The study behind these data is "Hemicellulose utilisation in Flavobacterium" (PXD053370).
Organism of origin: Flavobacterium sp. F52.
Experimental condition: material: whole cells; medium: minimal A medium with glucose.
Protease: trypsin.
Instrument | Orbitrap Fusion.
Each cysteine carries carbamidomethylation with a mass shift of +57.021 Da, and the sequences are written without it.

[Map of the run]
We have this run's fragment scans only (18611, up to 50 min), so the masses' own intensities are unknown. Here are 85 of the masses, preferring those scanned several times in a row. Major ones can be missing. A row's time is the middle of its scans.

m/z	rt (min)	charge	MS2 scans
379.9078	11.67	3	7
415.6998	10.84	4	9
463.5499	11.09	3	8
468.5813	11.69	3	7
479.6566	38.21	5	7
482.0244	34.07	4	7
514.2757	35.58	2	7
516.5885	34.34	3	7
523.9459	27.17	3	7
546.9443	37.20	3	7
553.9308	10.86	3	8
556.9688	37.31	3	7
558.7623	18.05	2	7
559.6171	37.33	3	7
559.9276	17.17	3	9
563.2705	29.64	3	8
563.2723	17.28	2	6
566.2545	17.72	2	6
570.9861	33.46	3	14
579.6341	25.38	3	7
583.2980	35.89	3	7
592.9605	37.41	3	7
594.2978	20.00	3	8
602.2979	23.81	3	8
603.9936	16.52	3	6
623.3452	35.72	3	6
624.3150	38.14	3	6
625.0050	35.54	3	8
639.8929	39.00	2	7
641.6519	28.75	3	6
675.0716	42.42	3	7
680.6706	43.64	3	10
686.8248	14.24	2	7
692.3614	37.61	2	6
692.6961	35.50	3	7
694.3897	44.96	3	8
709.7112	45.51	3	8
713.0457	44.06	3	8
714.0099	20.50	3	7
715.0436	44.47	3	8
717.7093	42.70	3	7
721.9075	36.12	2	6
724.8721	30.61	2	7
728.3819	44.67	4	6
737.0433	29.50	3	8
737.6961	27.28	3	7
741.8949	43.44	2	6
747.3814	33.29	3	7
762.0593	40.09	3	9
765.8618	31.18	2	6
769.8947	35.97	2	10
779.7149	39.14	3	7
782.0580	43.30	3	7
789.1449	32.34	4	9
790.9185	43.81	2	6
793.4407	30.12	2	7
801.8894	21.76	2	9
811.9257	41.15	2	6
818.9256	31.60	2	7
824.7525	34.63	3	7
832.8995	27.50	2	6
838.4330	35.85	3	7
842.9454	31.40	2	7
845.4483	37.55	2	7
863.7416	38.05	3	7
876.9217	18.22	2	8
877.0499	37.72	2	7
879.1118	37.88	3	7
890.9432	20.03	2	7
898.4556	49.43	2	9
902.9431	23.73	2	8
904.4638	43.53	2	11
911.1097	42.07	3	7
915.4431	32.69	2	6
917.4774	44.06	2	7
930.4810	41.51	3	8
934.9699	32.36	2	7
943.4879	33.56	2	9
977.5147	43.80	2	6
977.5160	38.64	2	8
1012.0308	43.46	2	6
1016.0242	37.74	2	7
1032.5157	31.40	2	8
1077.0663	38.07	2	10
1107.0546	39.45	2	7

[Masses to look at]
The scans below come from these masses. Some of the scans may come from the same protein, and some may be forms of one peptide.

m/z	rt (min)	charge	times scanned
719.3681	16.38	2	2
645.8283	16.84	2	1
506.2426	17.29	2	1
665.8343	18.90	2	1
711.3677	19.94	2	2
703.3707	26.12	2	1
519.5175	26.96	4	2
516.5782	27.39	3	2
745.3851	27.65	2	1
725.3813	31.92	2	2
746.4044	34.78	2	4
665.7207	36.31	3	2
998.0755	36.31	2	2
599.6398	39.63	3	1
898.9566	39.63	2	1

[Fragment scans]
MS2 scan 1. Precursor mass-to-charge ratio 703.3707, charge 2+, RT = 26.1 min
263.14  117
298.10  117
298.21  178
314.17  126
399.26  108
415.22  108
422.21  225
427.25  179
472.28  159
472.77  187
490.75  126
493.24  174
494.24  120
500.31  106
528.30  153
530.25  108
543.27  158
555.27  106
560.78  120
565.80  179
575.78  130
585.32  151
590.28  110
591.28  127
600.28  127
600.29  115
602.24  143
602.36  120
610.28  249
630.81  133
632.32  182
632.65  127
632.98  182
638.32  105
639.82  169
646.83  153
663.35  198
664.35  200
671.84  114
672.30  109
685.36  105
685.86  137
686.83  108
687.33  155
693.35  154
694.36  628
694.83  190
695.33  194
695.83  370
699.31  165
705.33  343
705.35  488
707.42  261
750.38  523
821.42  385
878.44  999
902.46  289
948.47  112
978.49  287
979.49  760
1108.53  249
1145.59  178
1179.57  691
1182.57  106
Proposed peptide: IIAETGASGIASMGK (confidence 0.99)
Matched peaks: {"422.21": "y4", "493.24": "y5", "663.35": "y7", "750.38": "y8", "821.42": "y9", "878.44": "y10", "979.49": "y11", "1108.53": "y12", "1179.57": "y13", "590.28": "y13^2", "646.83": "y14^2", "298.21": "b3", "427.25": "b4", "528.30": "b5", "585.32": "b6", "638.32": "y14-17^2", "399.26": "a4", "500.31": "a5", "694.36": "precursor-18^2", "314.17": "int(IAE)"}

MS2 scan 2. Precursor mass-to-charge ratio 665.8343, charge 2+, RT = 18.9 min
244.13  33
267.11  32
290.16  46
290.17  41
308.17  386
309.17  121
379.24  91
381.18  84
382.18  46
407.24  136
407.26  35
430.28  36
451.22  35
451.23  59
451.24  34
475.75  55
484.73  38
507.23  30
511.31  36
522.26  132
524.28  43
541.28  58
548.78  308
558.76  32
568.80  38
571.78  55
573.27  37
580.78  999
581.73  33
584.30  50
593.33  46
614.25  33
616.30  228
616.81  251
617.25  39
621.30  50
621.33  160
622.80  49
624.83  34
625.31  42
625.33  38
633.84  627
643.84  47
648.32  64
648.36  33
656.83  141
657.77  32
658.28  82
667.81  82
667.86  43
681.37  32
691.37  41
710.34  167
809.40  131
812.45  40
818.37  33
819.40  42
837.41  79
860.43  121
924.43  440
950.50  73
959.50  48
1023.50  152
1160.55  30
Proposed peptide: VAHVDVSEIM(+15.99)SK (confidence 0.99)
Matched peaks: {"381.18": "y3", "710.34": "y6", "809.40": "y7", "924.43": "y8", "1023.50": "y9", "1160.55": "y10", "580.78": "y10^2", "616.30": "y11^2", "308.17": "b3", "407.24": "b4", "522.26": "b5", "621.33": "b6", "837.41": "b8", "950.50": "b9", "475.75": "b9^2", "860.43": "y8-64", "959.50": "y9-64", "548.78": "y10-64^2", "571.78": "y10-18^2", "584.30": "y11-64^2", "290.16": "b3-18", "819.40": "b8-18", "379.24": "a4", "633.84": "precursor-64^2", "656.83": "precursor-18^2", "451.23": "int(HVDV)", "616.81": "y11^2 iso1"}

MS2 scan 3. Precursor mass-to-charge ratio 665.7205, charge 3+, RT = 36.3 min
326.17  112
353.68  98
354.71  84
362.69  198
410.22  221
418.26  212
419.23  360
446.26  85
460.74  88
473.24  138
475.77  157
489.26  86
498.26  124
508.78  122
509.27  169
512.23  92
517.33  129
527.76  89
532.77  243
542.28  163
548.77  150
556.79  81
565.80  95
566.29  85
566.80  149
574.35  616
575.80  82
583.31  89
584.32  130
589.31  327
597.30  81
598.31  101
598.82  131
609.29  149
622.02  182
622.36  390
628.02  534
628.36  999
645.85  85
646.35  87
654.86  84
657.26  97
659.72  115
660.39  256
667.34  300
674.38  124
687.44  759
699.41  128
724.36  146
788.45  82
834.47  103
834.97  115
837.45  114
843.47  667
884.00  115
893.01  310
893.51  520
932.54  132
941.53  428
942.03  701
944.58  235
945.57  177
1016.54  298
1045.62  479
Proposed peptide: IPVSTTHTITGSIIGVGLTK (confidence 0.99)
Matched peaks: {"418.26": "y4", "517.33": "y5", "574.35": "y6", "687.44": "y7", "944.58": "y10", "1045.62": "y11", "843.47": "y17^2", "893.01": "y18^2", "941.53": "y19^2", "628.02": "y19^3", "837.45": "b8", "419.23": "b8^2", "475.77": "b9^2", "598.31": "b12^2", "654.86": "b13^2", "834.47": "y17-18^2", "834.97": "y17-17^2", "884.00": "y18-18^2", "410.22": "b8-18^2", "589.31": "b12-18^2", "645.85": "b13-18^2", "659.72": "precursor-18^3", "598.82": "b12^2 iso1", "628.36": "y19^3 iso1", "646.35": "b13-18^2 iso1", "893.51": "y18^2 iso1", "942.03": "y19^2 iso1"}

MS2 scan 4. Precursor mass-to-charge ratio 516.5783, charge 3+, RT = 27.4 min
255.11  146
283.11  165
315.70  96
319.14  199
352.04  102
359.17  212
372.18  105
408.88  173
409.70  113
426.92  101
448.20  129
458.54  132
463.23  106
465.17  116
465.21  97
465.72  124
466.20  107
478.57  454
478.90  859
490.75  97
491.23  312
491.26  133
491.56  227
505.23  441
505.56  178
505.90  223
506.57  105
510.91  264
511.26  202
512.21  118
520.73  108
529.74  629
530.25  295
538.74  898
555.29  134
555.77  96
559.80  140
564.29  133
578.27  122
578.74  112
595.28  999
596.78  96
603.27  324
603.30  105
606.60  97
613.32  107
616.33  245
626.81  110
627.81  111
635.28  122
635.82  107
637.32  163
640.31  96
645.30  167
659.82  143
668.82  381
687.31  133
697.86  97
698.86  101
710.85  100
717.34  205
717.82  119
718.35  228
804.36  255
Proposed peptide: NPFIEESKHFHY (confidence 0.99)
Matched peaks: {"319.14": "y2", "466.20": "y3", "603.27": "y4", "409.70": "y6^2", "538.74": "y8^2", "595.28": "y9^2", "668.82": "y10^2", "717.34": "y11^2", "478.57": "y11^3", "359.17": "b3", "465.21": "y7-18^2", "465.72": "y7-17^2", "529.74": "y8-18^2", "659.82": "y10-18^2", "372.18": "int(IEE)"}

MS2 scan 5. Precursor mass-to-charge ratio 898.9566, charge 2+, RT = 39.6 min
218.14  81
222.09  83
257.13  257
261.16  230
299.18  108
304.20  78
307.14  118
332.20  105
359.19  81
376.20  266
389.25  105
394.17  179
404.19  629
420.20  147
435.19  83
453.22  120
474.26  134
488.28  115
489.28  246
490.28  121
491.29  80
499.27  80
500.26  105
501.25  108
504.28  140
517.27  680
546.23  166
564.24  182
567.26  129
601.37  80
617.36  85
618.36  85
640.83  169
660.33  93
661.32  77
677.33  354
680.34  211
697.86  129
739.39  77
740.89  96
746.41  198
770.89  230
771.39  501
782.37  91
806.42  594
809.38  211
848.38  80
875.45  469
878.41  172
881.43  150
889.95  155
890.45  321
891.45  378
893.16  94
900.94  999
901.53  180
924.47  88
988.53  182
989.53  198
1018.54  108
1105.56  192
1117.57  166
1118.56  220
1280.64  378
Proposed peptide: GQAFIYEIEELDKNK (confidence 0.99)
Matched peaks: {"261.16": "y2", "389.25": "y3", "504.28": "y4", "617.36": "y5", "746.41": "y6", "875.45": "y7", "988.53": "y8", "1117.57": "y9", "1280.64": "y10", "640.83": "y10^2", "770.89": "y12^2", "806.42": "y13^2", "257.13": "b3", "404.19": "b4", "517.27": "b5", "680.34": "b6", "809.38": "b7", "499.27": "b5-18", "376.20": "a4", "489.28": "a5", "889.95": "precursor-18^2", "890.45": "precursor-17^2", "332.20": "int(AFI)", "989.53": "y8 iso1"}

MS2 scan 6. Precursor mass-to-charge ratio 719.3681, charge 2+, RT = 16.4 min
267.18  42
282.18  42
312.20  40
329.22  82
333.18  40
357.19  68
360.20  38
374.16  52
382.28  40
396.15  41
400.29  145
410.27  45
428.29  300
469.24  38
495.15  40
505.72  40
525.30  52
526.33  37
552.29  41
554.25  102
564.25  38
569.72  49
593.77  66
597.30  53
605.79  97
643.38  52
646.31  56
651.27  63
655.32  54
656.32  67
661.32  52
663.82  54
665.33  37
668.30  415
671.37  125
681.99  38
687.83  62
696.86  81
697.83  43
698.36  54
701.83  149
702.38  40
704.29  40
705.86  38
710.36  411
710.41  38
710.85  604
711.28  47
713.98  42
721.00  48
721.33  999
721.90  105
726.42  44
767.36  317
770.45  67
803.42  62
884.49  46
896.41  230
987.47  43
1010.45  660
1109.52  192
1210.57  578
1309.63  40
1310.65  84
Proposed peptide: KVTVNEVNYTDR (confidence 0.99)
Matched peaks: {"554.25": "y4", "668.30": "y5", "767.36": "y6", "896.41": "y7", "1010.45": "y8", "505.72": "y8^2", "1109.52": "y9", "1210.57": "y10", "605.79": "y10^2", "1309.63": "y11", "655.32": "y11^2", "329.22": "b3", "428.29": "b4", "671.37": "b6", "770.45": "b7", "884.49": "b8", "374.16": "y3-17", "651.27": "y5-17", "646.31": "y11-18^2", "312.20": "b3-17", "410.27": "b4-18", "525.30": "b5-17", "400.29": "a4", "643.38": "a6", "710.36": "precursor-18^2", "710.85": "precursor-17^2"}

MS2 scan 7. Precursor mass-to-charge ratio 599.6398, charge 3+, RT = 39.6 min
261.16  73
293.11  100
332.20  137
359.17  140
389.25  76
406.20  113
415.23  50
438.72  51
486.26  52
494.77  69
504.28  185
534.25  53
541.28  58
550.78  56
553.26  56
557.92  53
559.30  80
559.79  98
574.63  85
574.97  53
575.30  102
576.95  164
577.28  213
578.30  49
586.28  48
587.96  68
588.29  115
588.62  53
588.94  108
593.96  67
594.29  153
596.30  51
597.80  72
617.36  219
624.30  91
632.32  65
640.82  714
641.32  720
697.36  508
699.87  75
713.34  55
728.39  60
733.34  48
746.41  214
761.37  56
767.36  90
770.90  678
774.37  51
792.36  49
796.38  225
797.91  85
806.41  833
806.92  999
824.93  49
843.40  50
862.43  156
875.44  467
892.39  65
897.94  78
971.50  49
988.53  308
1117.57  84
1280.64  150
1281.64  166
The same neutral mass as scan 5, in a different charge state and at about the same time. Shared peaks include that scan's y6, y7, y8, y9, y10, y10^2, y12^2 and y13^2.
Proposed peptide: GQAFIYEIEELDKNK (confidence 0.99)
Matched peaks: {"389.25": "y3", "504.28": "y4", "617.36": "y5", "746.41": "y6", "875.44": "y7", "988.53": "y8", "494.77": "y8^2", "1117.57": "y9", "559.30": "y9^2", "1280.64": "y10", "640.82": "y10^2", "697.36": "y11^2", "770.90": "y12^2", "806.41": "y13^2", "486.26": "y4-18", "728.39": "y6-18", "971.50": "y8-17", "550.78": "y9-17^2", "797.91": "y13-17^2", "792.36": "b7-17", "593.96": "precursor-17^3", "293.11": "int(YE)", "332.20": "int(AFI)", "406.20": "int(IYE)", "641.32": "y10^2 iso1", "806.92": "y13^2 iso1", "1281.64": "y10 iso1"}

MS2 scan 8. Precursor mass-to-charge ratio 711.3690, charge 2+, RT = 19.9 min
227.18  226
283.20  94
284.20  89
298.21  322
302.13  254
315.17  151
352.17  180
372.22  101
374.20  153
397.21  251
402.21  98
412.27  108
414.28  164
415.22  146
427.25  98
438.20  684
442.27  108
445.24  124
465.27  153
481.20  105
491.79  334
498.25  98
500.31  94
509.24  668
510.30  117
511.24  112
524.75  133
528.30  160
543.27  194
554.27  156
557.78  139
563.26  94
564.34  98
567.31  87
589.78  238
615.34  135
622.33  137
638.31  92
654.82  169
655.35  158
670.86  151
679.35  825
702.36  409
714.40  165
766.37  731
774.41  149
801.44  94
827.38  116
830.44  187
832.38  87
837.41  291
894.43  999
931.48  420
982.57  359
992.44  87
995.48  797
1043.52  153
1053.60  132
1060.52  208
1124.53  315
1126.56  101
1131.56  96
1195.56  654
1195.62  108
Against scan 1, this peptide measures about 16.00 Da heavier. Recurring here: that scan's b3, b4 and b5. Moved by the same mass: scan 1's y4 to 438.20, y5 to 509.24, y7 to 679.35, y8 to 766.37, y9 to 837.41.
Proposed peptide: IIAETGASGIASM(+15.99)GK (confidence 0.99)
Matched peaks: {"438.20": "y4", "509.24": "y5", "622.33": "y6", "679.35": "y7", "766.37": "y8", "837.41": "y9", "894.43": "y10", "995.48": "y11", "498.25": "y11^2", "1124.53": "y12", "1195.56": "y13", "654.82": "y14^2", "227.18": "b2", "298.21": "b3", "427.25": "b4", "528.30": "b5", "374.20": "y4-64", "615.34": "y7-64", "830.44": "y10-64", "931.48": "y11-64", "1060.52": "y12-64", "1131.56": "y13-64", "589.78": "y13-17^2", "510.30": "b5-18", "567.31": "b6-18", "500.31": "a5", "702.36": "precursor-18^2", "302.13": "int(AET)", "415.22": "int(IAET)"}

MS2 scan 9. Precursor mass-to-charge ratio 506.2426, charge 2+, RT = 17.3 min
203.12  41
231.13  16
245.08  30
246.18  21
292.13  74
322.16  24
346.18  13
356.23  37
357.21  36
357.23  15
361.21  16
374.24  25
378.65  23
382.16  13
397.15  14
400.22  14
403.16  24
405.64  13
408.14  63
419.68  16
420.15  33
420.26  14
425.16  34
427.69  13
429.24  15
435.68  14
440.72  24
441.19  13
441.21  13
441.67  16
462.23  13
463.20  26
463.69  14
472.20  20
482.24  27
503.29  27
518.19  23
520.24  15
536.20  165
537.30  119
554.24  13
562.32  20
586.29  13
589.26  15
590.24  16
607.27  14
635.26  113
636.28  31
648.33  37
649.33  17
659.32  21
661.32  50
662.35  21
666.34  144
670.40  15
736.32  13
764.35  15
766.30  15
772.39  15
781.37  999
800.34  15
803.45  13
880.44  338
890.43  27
Proposed peptide: MVDEYQVK (confidence 0.99)
Matched peaks: {"246.18": "y2", "374.24": "y3", "537.30": "y4", "666.34": "y5", "781.37": "y6", "880.44": "y7", "440.72": "y7^2", "766.30": "b6", "357.21": "y3-17", "648.33": "y5-18", "649.33": "y5-17", "764.35": "y6-17", "203.12": "a2", "245.08": "int(DE)", "292.13": "int(YQ)", "408.14": "int(DEY)", "536.20": "int(DEYQ)"}

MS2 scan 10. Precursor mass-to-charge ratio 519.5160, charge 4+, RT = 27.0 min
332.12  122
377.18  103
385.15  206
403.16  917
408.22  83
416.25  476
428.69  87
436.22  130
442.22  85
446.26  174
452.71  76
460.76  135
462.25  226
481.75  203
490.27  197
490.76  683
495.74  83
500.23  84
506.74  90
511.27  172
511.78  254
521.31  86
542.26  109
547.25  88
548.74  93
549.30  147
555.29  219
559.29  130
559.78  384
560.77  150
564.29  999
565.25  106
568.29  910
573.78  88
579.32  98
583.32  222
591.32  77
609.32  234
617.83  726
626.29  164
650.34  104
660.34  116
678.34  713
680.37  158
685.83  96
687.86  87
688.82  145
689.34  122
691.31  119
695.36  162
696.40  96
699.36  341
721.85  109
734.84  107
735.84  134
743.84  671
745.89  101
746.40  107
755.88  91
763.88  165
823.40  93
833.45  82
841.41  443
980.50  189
Proposed peptide: SKGYLEYVNTSHIHDLAK (confidence 0.99)
Matched peaks: {"446.26": "y4", "583.32": "y5", "696.40": "y6", "511.27": "y9^2", "568.29": "y10^2", "617.83": "y11^2", "699.36": "y12^2", "763.88": "y13^2", "436.22": "b4", "549.30": "b5", "678.34": "b6", "841.41": "b7", "559.29": "y10-18^2", "559.78": "y10-17^2", "609.32": "y11-17^2", "660.34": "b6-18", "823.40": "b7-18", "408.22": "a4", "377.18": "int(YVN)"}

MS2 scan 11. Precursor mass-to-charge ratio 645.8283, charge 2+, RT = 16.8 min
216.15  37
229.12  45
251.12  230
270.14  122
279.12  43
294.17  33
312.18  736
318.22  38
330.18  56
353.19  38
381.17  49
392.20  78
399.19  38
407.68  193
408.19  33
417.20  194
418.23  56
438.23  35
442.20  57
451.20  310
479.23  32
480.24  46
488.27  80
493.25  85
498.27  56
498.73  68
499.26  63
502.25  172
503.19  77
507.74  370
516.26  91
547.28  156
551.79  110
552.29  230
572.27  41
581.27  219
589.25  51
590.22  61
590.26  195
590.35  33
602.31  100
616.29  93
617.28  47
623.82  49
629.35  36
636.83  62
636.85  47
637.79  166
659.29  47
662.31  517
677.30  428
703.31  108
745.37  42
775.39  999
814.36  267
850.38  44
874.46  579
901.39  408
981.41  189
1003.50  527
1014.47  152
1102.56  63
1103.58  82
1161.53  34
Proposed peptide: STVEVLDEKDR (confidence 0.99)
Matched peaks: {"547.28": "y4", "662.31": "y5", "775.39": "y6", "874.46": "y7", "1003.50": "y8", "502.25": "y8^2", "1102.56": "y9", "551.79": "y9^2", "602.31": "y10^2", "417.20": "b4", "516.26": "b5", "629.35": "b6", "493.25": "y8-18^2", "270.14": "b3-18", "399.19": "b4-18"}
Probably mixed in: MFLSHSYDHR/2 at m/z 646.79, with b2 279.12, y2 312.18, b3 392.20, y4 590.26, b5 616.29, y5 677.30, y6 814.36, y7 901.39, b8 981.41, y8 1014.47

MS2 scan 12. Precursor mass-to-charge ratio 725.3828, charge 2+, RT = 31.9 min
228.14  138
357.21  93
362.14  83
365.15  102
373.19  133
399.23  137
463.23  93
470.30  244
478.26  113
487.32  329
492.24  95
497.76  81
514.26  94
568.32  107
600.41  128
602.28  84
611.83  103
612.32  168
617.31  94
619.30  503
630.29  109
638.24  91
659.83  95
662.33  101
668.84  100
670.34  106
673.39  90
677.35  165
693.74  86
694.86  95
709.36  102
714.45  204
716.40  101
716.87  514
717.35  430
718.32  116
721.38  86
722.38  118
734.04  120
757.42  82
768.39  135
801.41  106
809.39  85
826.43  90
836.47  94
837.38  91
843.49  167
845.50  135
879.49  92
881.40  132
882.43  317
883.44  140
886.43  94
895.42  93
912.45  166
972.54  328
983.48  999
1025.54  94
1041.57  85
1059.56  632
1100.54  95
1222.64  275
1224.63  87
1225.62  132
Proposed peptide: INYSEENLNLIK (confidence 0.99)
Matched peaks: {"487.32": "y4", "600.41": "y5", "714.45": "y6", "843.49": "y7", "972.54": "y8", "1059.56": "y9", "1222.64": "y10", "611.83": "y10^2", "668.84": "y11^2", "228.14": "b2", "470.30": "y4-17", "478.26": "y8-17^2", "1041.57": "y9-18", "659.83": "y11-18^2", "373.19": "b3-18", "716.87": "precursor-17^2", "365.15": "int(NYS)"}

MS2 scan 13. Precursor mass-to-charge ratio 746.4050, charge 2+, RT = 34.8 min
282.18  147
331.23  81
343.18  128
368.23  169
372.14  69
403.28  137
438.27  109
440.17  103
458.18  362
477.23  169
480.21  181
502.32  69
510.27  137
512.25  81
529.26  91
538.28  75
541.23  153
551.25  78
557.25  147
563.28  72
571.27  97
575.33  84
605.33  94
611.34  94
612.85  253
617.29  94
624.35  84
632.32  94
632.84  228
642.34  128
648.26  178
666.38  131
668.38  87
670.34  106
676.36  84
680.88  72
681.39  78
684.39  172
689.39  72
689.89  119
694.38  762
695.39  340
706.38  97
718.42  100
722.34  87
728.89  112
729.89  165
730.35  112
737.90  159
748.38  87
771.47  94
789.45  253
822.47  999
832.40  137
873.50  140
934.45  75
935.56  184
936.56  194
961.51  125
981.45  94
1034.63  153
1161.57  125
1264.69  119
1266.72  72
Proposed peptide: NLDDVIKYEAIAK (confidence 0.99)
Matched peaks: {"331.23": "y3", "694.38": "y6", "822.47": "y7", "935.56": "y8", "1034.63": "y9", "575.33": "y10^2", "1264.69": "y11", "632.84": "y11^2", "689.39": "y12^2", "458.18": "b4", "557.25": "b5", "670.34": "b6", "961.51": "b8", "1161.57": "b10", "676.36": "y6-18", "680.88": "y12-17^2", "440.17": "b4-18", "529.26": "a5", "737.90": "precursor-17^2", "477.23": "int(YEAI)", "681.39": "y12-17^2 iso1", "689.89": "y12^2 iso1", "936.56": "y8 iso1"}

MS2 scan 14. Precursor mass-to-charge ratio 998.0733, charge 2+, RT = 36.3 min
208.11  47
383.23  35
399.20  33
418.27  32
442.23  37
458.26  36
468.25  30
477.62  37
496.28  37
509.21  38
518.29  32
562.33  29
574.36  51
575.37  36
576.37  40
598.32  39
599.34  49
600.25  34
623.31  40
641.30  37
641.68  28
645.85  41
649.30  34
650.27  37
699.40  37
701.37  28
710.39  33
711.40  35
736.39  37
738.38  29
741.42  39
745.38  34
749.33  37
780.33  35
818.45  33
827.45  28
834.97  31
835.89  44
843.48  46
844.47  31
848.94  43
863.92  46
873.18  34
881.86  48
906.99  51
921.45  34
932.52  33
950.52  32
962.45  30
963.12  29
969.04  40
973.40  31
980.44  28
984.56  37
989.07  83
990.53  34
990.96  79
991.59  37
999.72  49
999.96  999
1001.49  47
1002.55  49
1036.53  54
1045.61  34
Same neutral mass as scan 3, at another charge and at about the same time. Shared peaks include scan 3's b12^2, y4, y6, y11 and y17^2.
Proposed peptide: IPVSTTHTITGSIIGVGLTK (confidence 0.90)
Matched peaks: {"418.27": "y4", "574.36": "y6", "1045.61": "y11", "843.48": "y17^2", "599.34": "b6", "736.39": "b7", "950.52": "b9", "598.32": "b12^2", "711.40": "b14^2", "834.97": "y17-17^2", "932.52": "b9-18", "645.85": "b13-18^2", "989.07": "precursor-18^2"}

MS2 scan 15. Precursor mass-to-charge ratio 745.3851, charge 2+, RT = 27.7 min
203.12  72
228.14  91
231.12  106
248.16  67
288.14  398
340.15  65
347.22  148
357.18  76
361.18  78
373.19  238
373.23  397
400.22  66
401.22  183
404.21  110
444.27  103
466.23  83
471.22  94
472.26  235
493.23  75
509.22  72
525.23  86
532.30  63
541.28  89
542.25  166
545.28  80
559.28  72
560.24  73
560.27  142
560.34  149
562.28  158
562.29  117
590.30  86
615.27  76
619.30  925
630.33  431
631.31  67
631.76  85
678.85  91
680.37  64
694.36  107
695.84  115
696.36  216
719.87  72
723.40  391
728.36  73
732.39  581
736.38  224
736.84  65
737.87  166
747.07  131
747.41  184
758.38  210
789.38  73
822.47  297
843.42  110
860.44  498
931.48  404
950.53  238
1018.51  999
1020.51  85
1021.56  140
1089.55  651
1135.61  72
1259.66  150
Proposed peptide: VMGLASAQLGGTAEGK (confidence 0.99)
Matched peaks: {"404.21": "y4", "562.29": "y6", "619.30": "y7", "732.39": "y8", "860.44": "y9", "931.48": "y10", "1018.51": "y11", "1089.55": "y12", "545.28": "y12^2", "1259.66": "y14", "695.84": "y15^2", "231.12": "b2", "288.14": "b3", "401.22": "b4", "472.26": "b5", "559.28": "b6", "630.33": "b7", "758.38": "b8", "843.42": "y9-17", "541.28": "b6-18", "203.12": "a2", "373.23": "a4", "736.38": "precursor-18^2", "228.14": "int(LGG)", "373.19": "int(MGLA)"}

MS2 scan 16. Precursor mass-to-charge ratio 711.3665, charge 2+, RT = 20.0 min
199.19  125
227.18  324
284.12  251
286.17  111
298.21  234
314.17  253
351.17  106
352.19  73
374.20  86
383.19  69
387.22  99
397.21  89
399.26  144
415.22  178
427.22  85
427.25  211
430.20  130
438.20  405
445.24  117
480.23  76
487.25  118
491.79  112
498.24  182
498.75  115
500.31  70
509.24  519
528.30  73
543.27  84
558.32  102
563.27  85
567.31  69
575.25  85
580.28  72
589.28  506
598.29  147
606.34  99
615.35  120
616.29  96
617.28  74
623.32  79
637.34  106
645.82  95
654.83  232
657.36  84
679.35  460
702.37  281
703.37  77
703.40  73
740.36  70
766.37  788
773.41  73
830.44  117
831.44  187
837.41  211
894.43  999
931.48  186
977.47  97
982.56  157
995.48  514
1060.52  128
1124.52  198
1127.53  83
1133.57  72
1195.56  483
The same precursor as scan 8 and at about the same time. Recurring here: that scan's y8, y9, y10, y11, y11^2, y12, y13 and y14^2.
Proposed peptide: IIAETGASGIASM(+15.99)GK (confidence 0.99)
Matched peaks: {"351.17": "y3", "438.20": "y4", "509.24": "y5", "679.35": "y7", "766.37": "y8", "837.41": "y9", "894.43": "y10", "995.48": "y11", "498.24": "y11^2", "1124.52": "y12", "1195.56": "y13", "598.29": "y13^2", "654.83": "y14^2", "227.18": "b2", "298.21": "b3", "427.25": "b4", "528.30": "b5", "374.20": "y4-64", "445.24": "y5-64", "558.32": "y6-64", "615.35": "y7-64", "702.37": "y8-64", "773.41": "y9-64", "830.44": "y10-64", "931.48": "y11-64", "977.47": "y11-18", "1060.52": "y12-64", "589.28": "y13-18^2", "645.82": "y14-18^2", "567.31": "b6-18", "399.26": "a4", "500.31": "a5", "314.17": "int(IAE)", "415.22": "int(IAET)"}

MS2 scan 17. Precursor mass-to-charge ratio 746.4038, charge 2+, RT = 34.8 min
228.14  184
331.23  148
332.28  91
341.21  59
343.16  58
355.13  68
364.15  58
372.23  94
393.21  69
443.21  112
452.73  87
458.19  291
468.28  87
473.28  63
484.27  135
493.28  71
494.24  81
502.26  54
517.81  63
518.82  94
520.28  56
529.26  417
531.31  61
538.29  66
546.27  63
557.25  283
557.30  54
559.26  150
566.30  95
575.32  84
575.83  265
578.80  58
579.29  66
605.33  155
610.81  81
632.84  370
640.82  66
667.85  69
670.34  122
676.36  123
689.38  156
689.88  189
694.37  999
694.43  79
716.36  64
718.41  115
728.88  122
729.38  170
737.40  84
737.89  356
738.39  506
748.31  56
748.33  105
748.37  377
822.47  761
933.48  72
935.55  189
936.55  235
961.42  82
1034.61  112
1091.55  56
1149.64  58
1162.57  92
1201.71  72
The same precursor as scan 13 and at about the same time. Recurring here: scan 13's y3, y6, y7, y8, y9, y10^2, y11^2 and y12^2.
Proposed peptide: NLDDVIKYEAIAK (confidence 0.99)
Matched peaks: {"331.23": "y3", "531.31": "y5", "694.37": "y6", "822.47": "y7", "935.55": "y8", "468.28": "y8^2", "1034.61": "y9", "517.81": "y9^2", "1149.64": "y10", "575.32": "y10^2", "632.84": "y11^2", "689.38": "y12^2", "228.14": "b2", "343.16": "b3", "458.19": "b4", "557.25": "b5", "670.34": "b6", "676.36": "y6-18", "529.26": "a5", "737.40": "precursor-18^2", "737.89": "precursor-17^2", "364.15": "int(YEA)", "443.21": "int(LDDV)", "689.88": "y12^2 iso1", "738.39": "precursor-17^2 iso1"}

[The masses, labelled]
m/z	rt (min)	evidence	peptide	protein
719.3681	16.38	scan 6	KVTVNEVNYTDR	-
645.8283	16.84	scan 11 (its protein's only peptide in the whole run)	STVEVLDEKDR	Scramblase (A0AAC9D103) (rests on one peptide)
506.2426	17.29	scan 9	MVDEYQVK	Periplasmic chaperone for outer membrane proteins Skp (A0ABY0M591)
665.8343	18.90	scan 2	VAHVDVSEIM(+15.99)SK	Periplasmic chaperone for outer membrane proteins Skp (A0ABY0M591)
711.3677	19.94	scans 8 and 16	IIAETGASGIASM(+15.99)GK	Yqey-like protein (A0AAC9CZZ6)
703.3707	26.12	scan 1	IIAETGASGIASMGK	Yqey-like protein (A0AAC9CZZ6)
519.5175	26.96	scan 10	SKGYLEYVNTSHIHDLAK	Alternative complex III, protein F (A0A444VUC7)
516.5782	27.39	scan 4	NPFIEESKHFHY	Alternative complex III, protein F (A0A444VUC7)
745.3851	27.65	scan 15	VMGLASAQLGGTAEGK	Yqey-like protein (A0AAC9CZZ6)
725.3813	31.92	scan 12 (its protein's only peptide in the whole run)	INYSEENLNLIK	DUF4202 domain containing protein (A0ABY0LWD9) (rests on one peptide)
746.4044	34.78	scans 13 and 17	NLDDVIKYEAIAK	Protein involved in gliding motility SprE (A0AAC9CZ62)
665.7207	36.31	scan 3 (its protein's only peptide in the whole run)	IPVSTTHTITGSIIGVGLTK	Phosphate transporter (A0A444VTW4) (rests on one peptide)
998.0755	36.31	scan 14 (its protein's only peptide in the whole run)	IPVSTTHTITGSIIGVGLTK	Phosphate transporter (A0A444VTW4) (rests on one peptide)
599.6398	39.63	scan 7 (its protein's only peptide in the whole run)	GQAFIYEIEELDKNK	Rhodanese domain-containing protein (A0A444W4Z2) (rests on one peptide)
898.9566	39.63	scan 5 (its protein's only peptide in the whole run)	GQAFIYEIEELDKNK	Rhodanese domain-containing protein (A0A444W4Z2) (rests on one peptide)

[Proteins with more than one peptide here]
- Scans 1, 8, 15 and 16: 2 peptides of Yqey-like protein (BB050_00801, A0AAC9CZZ6, Flavobacterium anhuiense). These scans cover residues 108-138 of its 149 residues.
- Scans 2 and 9: 2 peptides of Periplasmic chaperone for outer membrane proteins Skp (SAMN02927916_0204, A0ABY0M591, Flavobacterium anhuiense). These scans cover residues 28-39 and 64-71 of its 167 residues.
- Scans 4 and 10: 2 peptides of Alternative complex III, protein F (NU08_3813, A0A444VUC7, Flavobacterium anhuiense). These scans cover residues 303-320 and 453-464 of its 464 residues.